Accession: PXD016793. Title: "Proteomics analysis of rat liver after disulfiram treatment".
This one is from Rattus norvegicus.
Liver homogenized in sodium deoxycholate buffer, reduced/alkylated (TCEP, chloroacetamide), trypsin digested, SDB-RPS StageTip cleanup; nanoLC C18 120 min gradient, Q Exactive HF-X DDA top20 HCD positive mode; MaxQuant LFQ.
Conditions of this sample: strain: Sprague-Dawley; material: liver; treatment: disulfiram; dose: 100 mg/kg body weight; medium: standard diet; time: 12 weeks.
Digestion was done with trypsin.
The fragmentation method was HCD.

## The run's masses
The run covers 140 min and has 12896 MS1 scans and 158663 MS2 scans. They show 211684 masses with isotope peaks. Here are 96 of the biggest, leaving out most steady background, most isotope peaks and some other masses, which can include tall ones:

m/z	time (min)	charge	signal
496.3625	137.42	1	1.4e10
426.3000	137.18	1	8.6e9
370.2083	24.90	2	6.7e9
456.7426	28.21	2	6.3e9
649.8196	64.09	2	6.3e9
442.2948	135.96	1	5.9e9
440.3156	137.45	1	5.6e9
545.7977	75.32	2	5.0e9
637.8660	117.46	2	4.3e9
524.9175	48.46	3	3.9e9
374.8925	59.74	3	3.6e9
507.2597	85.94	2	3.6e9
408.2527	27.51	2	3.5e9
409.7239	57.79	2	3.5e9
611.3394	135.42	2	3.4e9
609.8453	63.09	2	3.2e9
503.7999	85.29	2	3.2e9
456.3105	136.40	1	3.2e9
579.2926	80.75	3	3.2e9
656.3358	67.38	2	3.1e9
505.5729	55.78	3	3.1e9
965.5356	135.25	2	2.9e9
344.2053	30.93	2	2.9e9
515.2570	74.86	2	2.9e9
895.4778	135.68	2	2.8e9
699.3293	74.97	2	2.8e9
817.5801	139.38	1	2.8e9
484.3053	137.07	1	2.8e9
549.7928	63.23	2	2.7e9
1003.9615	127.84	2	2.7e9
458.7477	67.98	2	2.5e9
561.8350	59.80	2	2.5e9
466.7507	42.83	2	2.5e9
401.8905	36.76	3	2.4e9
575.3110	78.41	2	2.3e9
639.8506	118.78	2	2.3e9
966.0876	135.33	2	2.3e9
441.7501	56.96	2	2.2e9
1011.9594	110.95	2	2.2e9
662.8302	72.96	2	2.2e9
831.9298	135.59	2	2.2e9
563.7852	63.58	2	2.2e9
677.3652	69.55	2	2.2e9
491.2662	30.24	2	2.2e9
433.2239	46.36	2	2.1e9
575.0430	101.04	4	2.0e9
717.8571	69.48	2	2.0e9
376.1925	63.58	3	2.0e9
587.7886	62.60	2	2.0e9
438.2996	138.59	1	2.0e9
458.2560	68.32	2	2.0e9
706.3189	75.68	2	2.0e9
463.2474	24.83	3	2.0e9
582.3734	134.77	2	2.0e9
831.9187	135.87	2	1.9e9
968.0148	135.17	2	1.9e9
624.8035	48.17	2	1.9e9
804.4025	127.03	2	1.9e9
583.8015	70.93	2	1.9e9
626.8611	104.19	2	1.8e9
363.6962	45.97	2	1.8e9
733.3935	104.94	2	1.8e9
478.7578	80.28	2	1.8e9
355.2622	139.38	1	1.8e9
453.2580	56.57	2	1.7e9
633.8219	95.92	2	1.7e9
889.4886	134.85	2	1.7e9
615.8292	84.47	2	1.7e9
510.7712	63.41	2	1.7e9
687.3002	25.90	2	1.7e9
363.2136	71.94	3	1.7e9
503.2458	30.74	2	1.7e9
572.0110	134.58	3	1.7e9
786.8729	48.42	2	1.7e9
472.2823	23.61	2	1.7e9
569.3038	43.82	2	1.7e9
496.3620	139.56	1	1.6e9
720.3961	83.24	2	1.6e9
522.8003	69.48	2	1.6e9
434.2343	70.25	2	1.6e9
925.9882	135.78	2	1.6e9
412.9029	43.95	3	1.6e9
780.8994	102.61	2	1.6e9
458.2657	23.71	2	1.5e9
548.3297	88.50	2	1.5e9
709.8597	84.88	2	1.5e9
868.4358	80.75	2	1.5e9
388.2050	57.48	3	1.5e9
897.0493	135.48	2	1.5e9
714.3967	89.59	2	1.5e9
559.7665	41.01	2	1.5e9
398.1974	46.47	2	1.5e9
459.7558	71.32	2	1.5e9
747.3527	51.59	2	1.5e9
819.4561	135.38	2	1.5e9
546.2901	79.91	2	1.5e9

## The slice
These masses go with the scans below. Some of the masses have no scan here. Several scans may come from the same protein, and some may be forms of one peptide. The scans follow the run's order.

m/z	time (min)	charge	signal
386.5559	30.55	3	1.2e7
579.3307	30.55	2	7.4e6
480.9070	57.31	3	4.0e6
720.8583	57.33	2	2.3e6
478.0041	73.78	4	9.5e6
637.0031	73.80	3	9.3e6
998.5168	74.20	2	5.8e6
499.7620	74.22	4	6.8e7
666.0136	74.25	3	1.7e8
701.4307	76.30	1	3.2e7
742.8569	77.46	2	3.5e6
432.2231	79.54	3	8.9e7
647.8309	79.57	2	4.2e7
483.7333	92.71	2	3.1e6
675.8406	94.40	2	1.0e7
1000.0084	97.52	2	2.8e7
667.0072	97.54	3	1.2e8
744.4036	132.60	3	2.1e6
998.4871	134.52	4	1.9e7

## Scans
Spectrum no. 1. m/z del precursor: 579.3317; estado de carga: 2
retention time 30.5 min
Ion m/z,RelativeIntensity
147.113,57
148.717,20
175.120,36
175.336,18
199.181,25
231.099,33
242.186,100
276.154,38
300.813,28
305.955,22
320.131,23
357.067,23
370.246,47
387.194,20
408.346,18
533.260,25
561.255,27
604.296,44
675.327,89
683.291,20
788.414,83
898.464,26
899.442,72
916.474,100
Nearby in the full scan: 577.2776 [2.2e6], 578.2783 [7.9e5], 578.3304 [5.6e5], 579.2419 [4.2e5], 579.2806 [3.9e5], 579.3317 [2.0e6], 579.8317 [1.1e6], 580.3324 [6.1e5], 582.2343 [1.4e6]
Matched peaks:
147.113  y1+ +K
276.154  y2+ +E
533.260  y4+ +EQ
604.296  y5+ +A
675.327  y6+ +A
788.414  y7+ +L
916.474  y8+ +Q
242.186  b2+ +LK
370.246  b3+ +Q
387.194  y3-NH3+
898.464  y8-H2O+
899.442  y8-NH3+
Candidates, best first:
1. LKQLAAEQEK [confident]
Source protein: Electron transfer flavoprotein-ubiquinone oxidoreductase, mitochondrial (Etfdh, Q6UPE1)

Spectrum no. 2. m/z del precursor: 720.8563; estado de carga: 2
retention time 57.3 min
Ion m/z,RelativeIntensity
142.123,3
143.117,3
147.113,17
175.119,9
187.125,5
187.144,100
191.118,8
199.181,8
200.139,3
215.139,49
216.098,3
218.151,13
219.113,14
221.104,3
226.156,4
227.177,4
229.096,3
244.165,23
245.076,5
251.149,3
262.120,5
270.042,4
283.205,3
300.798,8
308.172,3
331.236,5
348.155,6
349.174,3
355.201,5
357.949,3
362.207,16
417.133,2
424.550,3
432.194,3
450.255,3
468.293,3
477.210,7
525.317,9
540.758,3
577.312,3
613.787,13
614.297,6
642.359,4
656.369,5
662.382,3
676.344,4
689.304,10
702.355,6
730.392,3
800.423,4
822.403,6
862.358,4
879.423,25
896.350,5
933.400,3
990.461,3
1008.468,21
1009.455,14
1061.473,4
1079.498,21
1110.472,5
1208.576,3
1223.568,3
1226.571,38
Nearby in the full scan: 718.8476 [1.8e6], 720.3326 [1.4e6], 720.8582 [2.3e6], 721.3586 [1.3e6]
Matched peaks:
147.113  y1+ +K
218.151  y2+ +A
331.236  y3+ +L
468.293  y4+ +H
525.317  y5+ +G
662.382  y6+ +H
822.403  y7+ +C(cam)
879.423  y8+ +G
1008.468  y9+ +E
1079.498  y10+ +A
1226.571  y11+ +F
613.787  y11++
215.139  b2+ +TI
362.207  b3+ +F
1110.472  b10+
1223.568  b11+ +L
200.139  y2-H2O+
990.461  y9-H2O+
1208.576  y11-H2O+
187.144  a2+
191.118  int FA-CO
219.113  int FA
251.149  int HL
308.172  int GHL
348.155  int FAE
Candidates, best first:
1. TIFAEGC(cam)HGHLAK [confident]
Source protein: Electron transfer flavoprotein-ubiquinone oxidoreductase, mitochondrial (Etfdh, Q6UPE1)

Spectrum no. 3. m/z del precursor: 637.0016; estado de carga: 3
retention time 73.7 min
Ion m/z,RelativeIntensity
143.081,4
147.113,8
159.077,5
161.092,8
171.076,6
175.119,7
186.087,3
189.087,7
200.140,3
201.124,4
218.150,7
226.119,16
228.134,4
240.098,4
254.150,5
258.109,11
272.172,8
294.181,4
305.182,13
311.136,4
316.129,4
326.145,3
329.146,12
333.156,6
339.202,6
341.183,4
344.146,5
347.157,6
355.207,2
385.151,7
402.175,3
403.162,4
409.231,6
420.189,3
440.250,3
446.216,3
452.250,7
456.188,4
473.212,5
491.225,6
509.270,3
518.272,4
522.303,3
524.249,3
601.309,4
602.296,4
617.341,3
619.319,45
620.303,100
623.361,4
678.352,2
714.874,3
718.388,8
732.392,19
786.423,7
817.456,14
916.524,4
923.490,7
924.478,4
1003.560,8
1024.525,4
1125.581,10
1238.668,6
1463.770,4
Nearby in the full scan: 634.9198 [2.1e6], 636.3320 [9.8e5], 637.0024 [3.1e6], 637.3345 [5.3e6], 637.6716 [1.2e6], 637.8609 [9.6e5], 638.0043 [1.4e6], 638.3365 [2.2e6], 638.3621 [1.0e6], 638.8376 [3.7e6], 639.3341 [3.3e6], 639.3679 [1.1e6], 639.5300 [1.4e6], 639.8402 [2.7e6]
Matched peaks:
175.119  y1+ +R
272.172  y2+ +P
409.231  y3+ +H
623.361  y5+ +TI
786.423  y6+ +Y
923.490  y7+ +H
1024.525  y8+ +T
1125.581  y9+ +T
1238.668  y10+ +I
1463.770  y12+ +PQ
732.392  y12++
817.456  y14++ +AV
189.087  b2+ +ST
347.157  b4+ +SA
171.076  b2-H2O+
258.109  b3-H2O+
329.146  b4-H2O+
161.092  a2+
339.202  int PQI
402.175  int THY
440.250  int PQIT
Candidates, best first:
1. STSAVPQITTHYTIHPR [confident]
Source protein: Electron transfer flavoprotein-ubiquinone oxidoreductase, mitochondrial (Etfdh, Q6UPE1)

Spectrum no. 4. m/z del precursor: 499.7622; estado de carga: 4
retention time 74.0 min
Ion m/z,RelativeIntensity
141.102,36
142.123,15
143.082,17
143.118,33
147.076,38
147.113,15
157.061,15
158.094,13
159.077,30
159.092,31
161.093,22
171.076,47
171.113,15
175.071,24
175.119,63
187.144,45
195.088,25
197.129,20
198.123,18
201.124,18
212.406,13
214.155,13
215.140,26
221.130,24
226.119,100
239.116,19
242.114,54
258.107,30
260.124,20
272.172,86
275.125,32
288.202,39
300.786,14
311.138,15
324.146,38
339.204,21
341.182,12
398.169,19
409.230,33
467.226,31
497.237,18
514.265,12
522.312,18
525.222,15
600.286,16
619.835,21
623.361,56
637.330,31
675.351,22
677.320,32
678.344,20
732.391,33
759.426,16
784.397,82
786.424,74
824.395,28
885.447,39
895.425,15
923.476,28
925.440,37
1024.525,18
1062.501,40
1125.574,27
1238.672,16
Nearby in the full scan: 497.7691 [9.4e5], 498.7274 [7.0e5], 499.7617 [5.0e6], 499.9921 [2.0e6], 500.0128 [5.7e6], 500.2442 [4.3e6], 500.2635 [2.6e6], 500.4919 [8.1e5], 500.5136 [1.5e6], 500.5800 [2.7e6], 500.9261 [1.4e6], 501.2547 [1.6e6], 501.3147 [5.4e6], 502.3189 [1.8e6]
Relative to scan 3, the neutral mass is about 87.04 Da heavier. The peaks in common include scan 3's y3+, y5+, y6+, y7+, y8+, y9+, y10+ and y12++.
Matched peaks:
175.119  y1+ +R
272.172  y2+ +P
409.230  y3+ +H
522.312  y4+ +I
623.361  y5+ +T
786.424  y6+ +Y
923.476  y7+ +H
1024.525  y8+ +T
1125.574  y9+ +T
1238.672  y10+ +I
619.835  y10++
732.391  y12++ +PQ
175.071  b2+ +SS
158.094  y1-NH3+
675.351  y11-NH3++
157.061  b2-H2O+
258.107  b3-H2O+
678.344  b13-H2O++
147.076  a2+
242.114  int TSA-H2O
260.124  int TSA
339.204  int PQI
Candidates, best first:
1. SSTSAVPQITTHYTIHPR [confident]
Source protein: Electron transfer flavoprotein-ubiquinone oxidoreductase, mitochondrial (Etfdh, Q6UPE1)

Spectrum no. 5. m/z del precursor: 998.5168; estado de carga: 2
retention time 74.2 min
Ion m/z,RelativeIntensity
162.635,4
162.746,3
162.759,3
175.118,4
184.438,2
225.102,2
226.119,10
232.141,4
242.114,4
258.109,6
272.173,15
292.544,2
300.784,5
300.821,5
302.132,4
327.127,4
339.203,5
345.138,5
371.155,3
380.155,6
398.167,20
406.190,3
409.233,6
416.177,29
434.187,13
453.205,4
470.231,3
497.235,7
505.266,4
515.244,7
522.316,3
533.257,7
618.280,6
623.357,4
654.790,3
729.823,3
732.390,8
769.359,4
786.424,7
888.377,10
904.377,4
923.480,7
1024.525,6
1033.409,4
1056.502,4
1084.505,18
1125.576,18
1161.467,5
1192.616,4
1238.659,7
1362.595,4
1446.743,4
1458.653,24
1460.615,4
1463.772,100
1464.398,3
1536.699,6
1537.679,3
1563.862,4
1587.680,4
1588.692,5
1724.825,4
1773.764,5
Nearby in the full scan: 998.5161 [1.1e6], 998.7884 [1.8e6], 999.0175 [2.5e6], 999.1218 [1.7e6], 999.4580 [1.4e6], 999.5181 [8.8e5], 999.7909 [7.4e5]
Same neutral mass as scan 4, in a different charge state and at about the same time. The peaks in common include scan 4's y4+, y5+, y6+, y7+, y8+, y9+, y10+ and y12++.
Matched peaks:
175.118  y1+ +R
272.173  y2+ +P
409.233  y3+ +H
522.316  y4+ +I
623.357  y5+ +T
786.424  y6+ +Y
923.480  y7+ +H
1024.525  y8+ +T
1125.576  y9+ +T
1238.659  y10+ +I
1463.772  y12+ +PQ
732.390  y12++
434.187  b5+
533.257  b6+ +V
1446.743  y12-NH3+
258.109  b3-H2O+
345.138  b4-H2O+
416.177  b5-H2O+
515.244  b6-H2O+
1056.502  b11-NH3+
406.190  a5+
226.119  int PQ
339.203  int PQI
Candidates, best first:
1. SSTSAVPQITTHYTIHPR [confident]
Source protein: Electron transfer flavoprotein-ubiquinone oxidoreductase, mitochondrial (Etfdh, Q6UPE1)

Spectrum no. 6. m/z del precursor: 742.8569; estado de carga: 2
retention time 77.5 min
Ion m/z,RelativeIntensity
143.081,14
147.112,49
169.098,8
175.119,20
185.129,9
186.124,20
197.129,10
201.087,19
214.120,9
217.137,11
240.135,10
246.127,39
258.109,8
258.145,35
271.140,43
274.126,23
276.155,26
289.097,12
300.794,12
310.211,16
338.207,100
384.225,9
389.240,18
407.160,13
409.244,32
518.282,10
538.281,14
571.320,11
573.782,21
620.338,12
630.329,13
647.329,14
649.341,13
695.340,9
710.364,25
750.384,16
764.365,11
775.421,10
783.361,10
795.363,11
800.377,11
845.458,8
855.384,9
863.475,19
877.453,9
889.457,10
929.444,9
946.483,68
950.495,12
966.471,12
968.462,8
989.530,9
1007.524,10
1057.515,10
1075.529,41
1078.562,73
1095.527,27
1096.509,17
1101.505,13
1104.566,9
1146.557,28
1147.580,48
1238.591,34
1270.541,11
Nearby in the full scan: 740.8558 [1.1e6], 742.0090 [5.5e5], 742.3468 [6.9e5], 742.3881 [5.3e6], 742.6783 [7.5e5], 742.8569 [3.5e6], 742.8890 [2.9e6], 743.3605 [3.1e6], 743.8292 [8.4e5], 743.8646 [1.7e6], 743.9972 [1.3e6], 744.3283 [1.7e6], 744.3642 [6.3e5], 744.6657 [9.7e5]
Matched peaks:
407.160  y3+ +C(cam)LD
1101.505  y11+
143.081  b2+ +AA
271.140  b3+ +Q
384.225  b4+ +I
649.341  b7+ +GAH
750.384  b8+ +T
863.475  b9+ +L
950.495  b10+ +S
1007.524  b11+ +G
1078.562  b12+ +A
1238.591  b13+ +C(cam)
845.458  b9-H2O+
240.135  int LSG-H2O
258.145  int LSG
289.097  int GAC(cam)
Candidates, best first:
1. AAQIGAHTLSGAC(cam)LD [fairly confident]
Source protein: Electron transfer flavoprotein-ubiquinone oxidoreductase, mitochondrial (Etfdh, Q6UPE1)

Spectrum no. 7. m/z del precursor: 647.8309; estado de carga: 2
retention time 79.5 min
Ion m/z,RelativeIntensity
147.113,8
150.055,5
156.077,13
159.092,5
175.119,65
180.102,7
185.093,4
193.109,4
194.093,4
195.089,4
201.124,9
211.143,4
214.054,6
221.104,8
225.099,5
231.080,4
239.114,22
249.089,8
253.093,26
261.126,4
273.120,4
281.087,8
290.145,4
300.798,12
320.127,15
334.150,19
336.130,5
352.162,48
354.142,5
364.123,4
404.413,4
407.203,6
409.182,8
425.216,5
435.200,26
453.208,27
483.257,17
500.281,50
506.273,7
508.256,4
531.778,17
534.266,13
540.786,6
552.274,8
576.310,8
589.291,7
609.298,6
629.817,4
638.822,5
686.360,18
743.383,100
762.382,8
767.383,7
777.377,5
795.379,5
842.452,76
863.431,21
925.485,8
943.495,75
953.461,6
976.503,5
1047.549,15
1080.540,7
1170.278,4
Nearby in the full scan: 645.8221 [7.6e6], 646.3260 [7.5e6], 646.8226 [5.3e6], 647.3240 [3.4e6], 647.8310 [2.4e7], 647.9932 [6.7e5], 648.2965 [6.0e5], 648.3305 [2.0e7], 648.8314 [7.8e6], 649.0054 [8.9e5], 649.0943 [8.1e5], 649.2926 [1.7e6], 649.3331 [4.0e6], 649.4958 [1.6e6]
Matched peaks:
175.119  y1+ +R
290.145  y2+ +D
500.281  y4+ +PL
686.360  y5+ +W
743.383  y6+ +G
842.452  y7+ +V
943.495  y8+ +T
1080.540  y9+ +H
540.786  y9++
352.162  b3+ +VDH
453.208  b4+ +T
552.274  b5+ +V
609.298  b6+ +G
795.379  b7+ +W
273.120  y2-NH3+
483.257  y4-NH3+
925.485  y8-H2O+
531.778  y9-H2O++
589.291  y10-H2O++
334.150  b3-H2O+
435.200  b4-H2O+
534.266  b5-H2O+
777.377  b7-H2O+
425.216  a4+
767.383  a7+
638.822  p-H2O++
201.124  int TV
211.143  int PL
221.104  int HT-H2O
225.099  int DH-CO
239.114  int HT
253.093  int DH
336.130  int DHT-H2O
354.142  int DHT
159.092  imm W
Candidates, best first:
1. VDHTVGWPLDR [confident]
Source protein: Electron transfer flavoprotein-ubiquinone oxidoreductase, mitochondrial (Etfdh, Q6UPE1)
Likely also present: TM(ox)ALTWASSGVR/2 at m/z 648.32, with b2+ 249.089, b3+ 320.127, y6+ 576.310, y7+ 762.382, y8+ 863.431, y10+ 1047.549

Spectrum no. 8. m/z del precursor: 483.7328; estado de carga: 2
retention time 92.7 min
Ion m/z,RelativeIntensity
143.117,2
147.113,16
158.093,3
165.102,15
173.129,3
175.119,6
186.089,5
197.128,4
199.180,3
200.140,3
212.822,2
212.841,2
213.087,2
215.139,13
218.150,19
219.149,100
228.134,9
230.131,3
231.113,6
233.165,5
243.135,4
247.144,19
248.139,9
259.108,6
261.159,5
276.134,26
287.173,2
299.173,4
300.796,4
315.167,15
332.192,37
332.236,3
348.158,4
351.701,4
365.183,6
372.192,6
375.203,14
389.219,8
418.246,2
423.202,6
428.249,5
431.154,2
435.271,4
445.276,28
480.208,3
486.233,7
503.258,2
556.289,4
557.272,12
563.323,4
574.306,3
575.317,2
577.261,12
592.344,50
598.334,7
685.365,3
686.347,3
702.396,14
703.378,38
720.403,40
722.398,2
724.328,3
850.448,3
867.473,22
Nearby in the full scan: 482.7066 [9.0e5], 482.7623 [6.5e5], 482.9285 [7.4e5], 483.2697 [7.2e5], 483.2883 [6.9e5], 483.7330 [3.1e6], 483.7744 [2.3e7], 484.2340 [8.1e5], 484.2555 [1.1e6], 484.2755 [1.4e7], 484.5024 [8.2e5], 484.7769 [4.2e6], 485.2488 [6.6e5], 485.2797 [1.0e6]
Matched peaks:
147.113  y1+ +K
365.183  y2+ +W(diox)
480.208  y3+ +D
577.261  y4+ +P
724.328  y5+ +F
243.135  b2+ +EL
348.158  y2-NH3+
372.192  b3-H2O+
215.139  a2+
Candidates, best first:
1. ELFPDW(diox)K [tentative]
Source protein: Electron transfer flavoprotein-ubiquinone oxidoreductase, mitochondrial (Etfdh, Q6UPE1), if the peptide is right

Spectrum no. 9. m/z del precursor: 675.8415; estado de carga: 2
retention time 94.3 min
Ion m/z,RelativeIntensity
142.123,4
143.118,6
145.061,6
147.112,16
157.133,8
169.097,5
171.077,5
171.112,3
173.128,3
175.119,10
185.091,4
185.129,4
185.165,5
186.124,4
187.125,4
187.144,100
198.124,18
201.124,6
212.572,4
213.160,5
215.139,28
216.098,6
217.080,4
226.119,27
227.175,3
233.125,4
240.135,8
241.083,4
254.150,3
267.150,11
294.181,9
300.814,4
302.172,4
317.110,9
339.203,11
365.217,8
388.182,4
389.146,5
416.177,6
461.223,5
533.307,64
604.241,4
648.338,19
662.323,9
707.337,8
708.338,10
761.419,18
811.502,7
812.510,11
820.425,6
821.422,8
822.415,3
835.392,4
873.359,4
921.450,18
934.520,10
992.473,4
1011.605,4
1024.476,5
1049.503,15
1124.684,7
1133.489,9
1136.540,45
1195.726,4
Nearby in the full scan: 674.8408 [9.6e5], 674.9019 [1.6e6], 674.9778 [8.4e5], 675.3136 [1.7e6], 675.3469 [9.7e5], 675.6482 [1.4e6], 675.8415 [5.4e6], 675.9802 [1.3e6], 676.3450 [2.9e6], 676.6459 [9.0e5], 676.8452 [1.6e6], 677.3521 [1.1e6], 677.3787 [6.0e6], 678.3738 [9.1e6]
Matched peaks:
147.112  y1+ +K
294.181  y2+ +F
365.217  y3+ +A
533.307  y5+ +PA
648.338  y6+ +D
761.419  y7+ +L
921.450  y8+ +C(cam)
461.223  y8++
992.473  y9+ +A
1049.503  y10+ +G
1136.540  y11+ +S
215.139  b2+ +TL
302.172  b3+ +S
187.144  a2+
145.061  int SG
169.097  int PA
173.128  int LS-CO
201.124  int LS
216.098  int SGA
240.135  int PAA
389.146  int C(cam)LD
Candidates, best first:
1. TLSGAC(cam)LDPAAFK [confident]
Source protein: Electron transfer flavoprotein-ubiquinone oxidoreductase, mitochondrial (Etfdh, Q6UPE1)

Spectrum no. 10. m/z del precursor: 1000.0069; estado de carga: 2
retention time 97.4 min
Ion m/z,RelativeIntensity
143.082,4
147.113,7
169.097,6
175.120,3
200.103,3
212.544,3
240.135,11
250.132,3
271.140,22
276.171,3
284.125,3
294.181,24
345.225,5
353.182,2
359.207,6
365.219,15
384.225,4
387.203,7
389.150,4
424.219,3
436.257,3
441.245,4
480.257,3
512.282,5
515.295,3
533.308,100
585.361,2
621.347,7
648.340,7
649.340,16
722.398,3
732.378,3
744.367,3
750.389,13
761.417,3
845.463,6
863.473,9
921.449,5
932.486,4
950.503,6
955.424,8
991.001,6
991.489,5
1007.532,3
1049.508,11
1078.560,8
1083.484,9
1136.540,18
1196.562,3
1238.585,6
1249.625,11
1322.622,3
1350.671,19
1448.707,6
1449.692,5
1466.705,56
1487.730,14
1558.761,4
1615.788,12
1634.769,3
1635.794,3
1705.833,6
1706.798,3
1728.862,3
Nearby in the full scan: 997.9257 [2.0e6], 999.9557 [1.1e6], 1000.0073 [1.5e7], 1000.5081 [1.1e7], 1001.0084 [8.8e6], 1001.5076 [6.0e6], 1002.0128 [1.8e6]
Against scan 6, this peptide measures about 514.30 Da heavier. Recurring here: that scan's b4+, b7+, b8+, b9+, b10+, b11+, b12+ and b13+. Moved by the same mass: that scan's y3+ to 921.449 (y8+ here), y11+ to 1615.788 (y16+ here).
Matched peaks:
147.113  y1+ +K
294.181  y2+ +F
365.219  y3+ +A
436.257  y4+ +A
533.308  y5+ +P
648.340  y6+ +D
761.417  y7+ +L
921.449  y8+ +C(cam)
1049.508  y10+ +GA
1136.540  y11+ +S
1249.625  y12+ +L
1350.671  y13+ +T
1487.730  y14+ +H
744.367  y14++
1558.761  y15+ +A
1615.788  y16+ +G
1728.862  y17+ +I
143.082  b2+ +AA
271.140  b3+ +Q
384.225  b4+ +I
441.245  b5+ +G
512.282  b6+ +A
649.340  b7+ +H
750.389  b8+ +T
863.473  b9+ +L
950.503  b10+ +S
1007.532  b11+ +G
1078.560  b12+ +A
1238.585  b13+ +C(cam)
1466.705  b15+ +LD
1705.833  b18+ +PAA
276.171  y2-H2O+
424.219  b5-NH3+
732.378  b8-H2O+
845.463  b9-H2O+
932.486  b10-H2O+
1448.707  b15-H2O+
621.347  a7+
722.398  a8+
991.001  p-H2O++
991.489  p-NH3++
169.097  int PA
200.103  int AQ
240.135  int PAA
284.125  int DPA
387.203  int PAAF
389.150  int C(cam)LD
Candidates, best first:
1. AAQIGAHTLSGAC(cam)LDPAAFK [confident]
Source protein: Electron transfer flavoprotein-ubiquinone oxidoreductase, mitochondrial (Etfdh, Q6UPE1)

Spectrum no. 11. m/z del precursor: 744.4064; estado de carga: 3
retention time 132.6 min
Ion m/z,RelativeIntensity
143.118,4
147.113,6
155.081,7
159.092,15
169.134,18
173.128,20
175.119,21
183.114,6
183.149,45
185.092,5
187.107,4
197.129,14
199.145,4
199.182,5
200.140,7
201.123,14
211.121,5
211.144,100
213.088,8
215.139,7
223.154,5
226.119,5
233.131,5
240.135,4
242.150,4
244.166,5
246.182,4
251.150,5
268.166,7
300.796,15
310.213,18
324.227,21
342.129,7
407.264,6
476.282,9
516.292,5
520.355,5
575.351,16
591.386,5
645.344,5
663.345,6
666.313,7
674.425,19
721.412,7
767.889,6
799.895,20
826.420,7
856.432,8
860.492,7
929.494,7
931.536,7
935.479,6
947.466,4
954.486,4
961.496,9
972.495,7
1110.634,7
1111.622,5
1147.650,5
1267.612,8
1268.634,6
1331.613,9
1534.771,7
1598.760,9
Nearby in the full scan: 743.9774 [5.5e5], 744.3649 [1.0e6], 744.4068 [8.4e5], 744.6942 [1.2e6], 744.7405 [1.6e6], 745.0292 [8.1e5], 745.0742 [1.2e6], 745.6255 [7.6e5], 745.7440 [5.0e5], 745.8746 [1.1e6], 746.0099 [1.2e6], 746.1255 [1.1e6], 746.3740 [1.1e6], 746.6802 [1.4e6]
Matched peaks:
175.119  y1+ +R
972.495  y8+
1331.613  y11+ +PM(ox)N(deam)
666.313  y11++
1598.760  y14+ +PGL
799.895  y14++
856.432  y15++ +L
961.496  y17++ +PI
211.144  b2+ +IP
310.213  b3+ +V
407.264  b4+ +P
520.355  b5+ +I
1267.612  y11-CH4SO+
1534.771  y14-CH4SO+
767.889  y14-CH4SO++
183.149  a2+
155.081  int PG
169.134  int PV-CO
197.129  int PV
268.166  int LPG
324.227  int PIL
591.386  int PILPGL
Candidates, best first:
1. IPVPILPGLPM(ox)N(deam)NHGNYIVR [leaning]
2. IPVPILPGLPM(ox)NN(deam)HGNYIVR [doubtful]
Source protein: Electron transfer flavoprotein-ubiquinone oxidoreductase, mitochondrial (Etfdh, Q6UPE1), if the peptide is right

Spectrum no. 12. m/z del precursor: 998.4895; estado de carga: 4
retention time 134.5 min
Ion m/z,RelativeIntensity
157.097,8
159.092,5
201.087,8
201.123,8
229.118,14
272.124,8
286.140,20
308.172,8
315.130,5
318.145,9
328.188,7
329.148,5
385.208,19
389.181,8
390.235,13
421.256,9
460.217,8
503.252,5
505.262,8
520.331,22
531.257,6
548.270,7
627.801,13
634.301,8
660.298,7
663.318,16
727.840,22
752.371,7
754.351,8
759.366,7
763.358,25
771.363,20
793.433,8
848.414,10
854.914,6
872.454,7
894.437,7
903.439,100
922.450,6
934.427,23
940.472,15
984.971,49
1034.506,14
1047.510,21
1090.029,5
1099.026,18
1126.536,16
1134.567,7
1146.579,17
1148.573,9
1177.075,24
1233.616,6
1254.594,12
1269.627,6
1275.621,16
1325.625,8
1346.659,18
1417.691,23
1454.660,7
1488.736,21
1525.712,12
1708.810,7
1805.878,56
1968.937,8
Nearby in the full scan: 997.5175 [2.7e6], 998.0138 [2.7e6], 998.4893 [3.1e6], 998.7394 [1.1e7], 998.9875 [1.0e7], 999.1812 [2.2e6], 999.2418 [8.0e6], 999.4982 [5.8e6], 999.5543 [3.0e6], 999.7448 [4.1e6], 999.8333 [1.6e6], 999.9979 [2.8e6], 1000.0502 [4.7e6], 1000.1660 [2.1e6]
Matched peaks:
390.235  y4+
505.262  y5+ +D
634.301  y6+ +E
771.363  y7+ +H
934.427  y8+ +Y
1047.510  y9+ +L
1146.579  y10+ +V
1275.621  y11+ +E
1346.659  y12+ +A
1417.691  y13+ +A
1488.736  y14+ +A
1708.810  y16+ +GY
854.914  y16++
1805.878  y17+ +P
903.439  y17++
1968.937  y18+ +Y
984.971  y18++
1034.506  y19++ +V
1099.026  y20++ +E
1177.075  y22++ +GV
1233.616  y23++ +L
308.172  b3+ +LGH
421.256  b4+ +L
793.433  b7+ +VSW
940.472  b8+ +M(ox)
1126.536  b10+ +GE
1254.594  b11+ +Q
627.801  b11++
1325.625  b12+ +A
663.318  b12++
727.840  b13++ +E
1525.712  b14+ +A
763.358  b14++
848.414  b16++ +LG
894.437  y17-H2O++
1090.029  y20-H2O++
157.097  int GV
201.087  int AE
201.123  int VE-CO
229.118  int VE
272.124  int AEA
286.140  int GVE
315.130  int GEQ
318.145  int YPG
328.188  int VEV
329.148  int EQA
385.208  int AEAL
389.181  int PGYA
460.217  int PGYAA
531.257  int PGYAAA
159.092  imm W
Candidates, best first:
1. LGHLVSWM(ox)GEQAEALGVEVYPGYAAAEVLYHEDGSVK [confident]
Source protein: Electron transfer flavoprotein-ubiquinone oxidoreductase, mitochondrial (Etfdh, Q6UPE1)

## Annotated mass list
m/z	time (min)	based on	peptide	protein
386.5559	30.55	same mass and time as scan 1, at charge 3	LKQLAAEQEK	Etfdh
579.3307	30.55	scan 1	LKQLAAEQEK	Etfdh
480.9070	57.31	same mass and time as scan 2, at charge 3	TIFAEGC(cam)HGHLAK	Etfdh
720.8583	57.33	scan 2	TIFAEGC(cam)HGHLAK	Etfdh
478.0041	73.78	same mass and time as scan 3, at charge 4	STSAVPQITTHYTIHPR	Etfdh
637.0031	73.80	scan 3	STSAVPQITTHYTIHPR	Etfdh
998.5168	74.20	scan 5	SSTSAVPQITTHYTIHPR	Etfdh
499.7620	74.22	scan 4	SSTSAVPQITTHYTIHPR	Etfdh
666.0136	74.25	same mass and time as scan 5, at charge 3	SSTSAVPQITTHYTIHPR	Etfdh
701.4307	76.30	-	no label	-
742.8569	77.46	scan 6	AAQIGAHTLSGAC(cam)LD	Etfdh
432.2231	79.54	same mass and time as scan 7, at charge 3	VDHTVGWPLDR	Etfdh
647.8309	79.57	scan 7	VDHTVGWPLDR	Etfdh
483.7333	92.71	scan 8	ELFPDW(diox)K (only a guess)	Etfdh, if the peptide is right
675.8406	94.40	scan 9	TLSGAC(cam)LDPAAFK	Etfdh
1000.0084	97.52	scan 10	AAQIGAHTLSGAC(cam)LDPAAFK	Etfdh
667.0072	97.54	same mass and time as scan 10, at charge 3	AAQIGAHTLSGAC(cam)LDPAAFK	Etfdh
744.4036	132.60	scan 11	IPVPILPGLPM(ox)N(deam)NHGNYIVR (uncertain)	Etfdh, if the peptide is right
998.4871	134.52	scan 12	LGHLVSWM(ox)GEQAEALGVEVYPGYAAAEVLYHEDGSVK	Etfdh

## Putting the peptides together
- Scans 1, 2, 3, 4, 5, 6, 7, 9, 10 and 12: 9 peptides of Electron transfer flavoprotein-ubiquinone oxidoreductase, mitochondrial (Etfdh, Q6UPE1). These scans cover residues 33-50, 86-95, 105-124, 175-211, 241-253 and 290-300 of its 616 residues. Scans 8 and 11 may belong here too.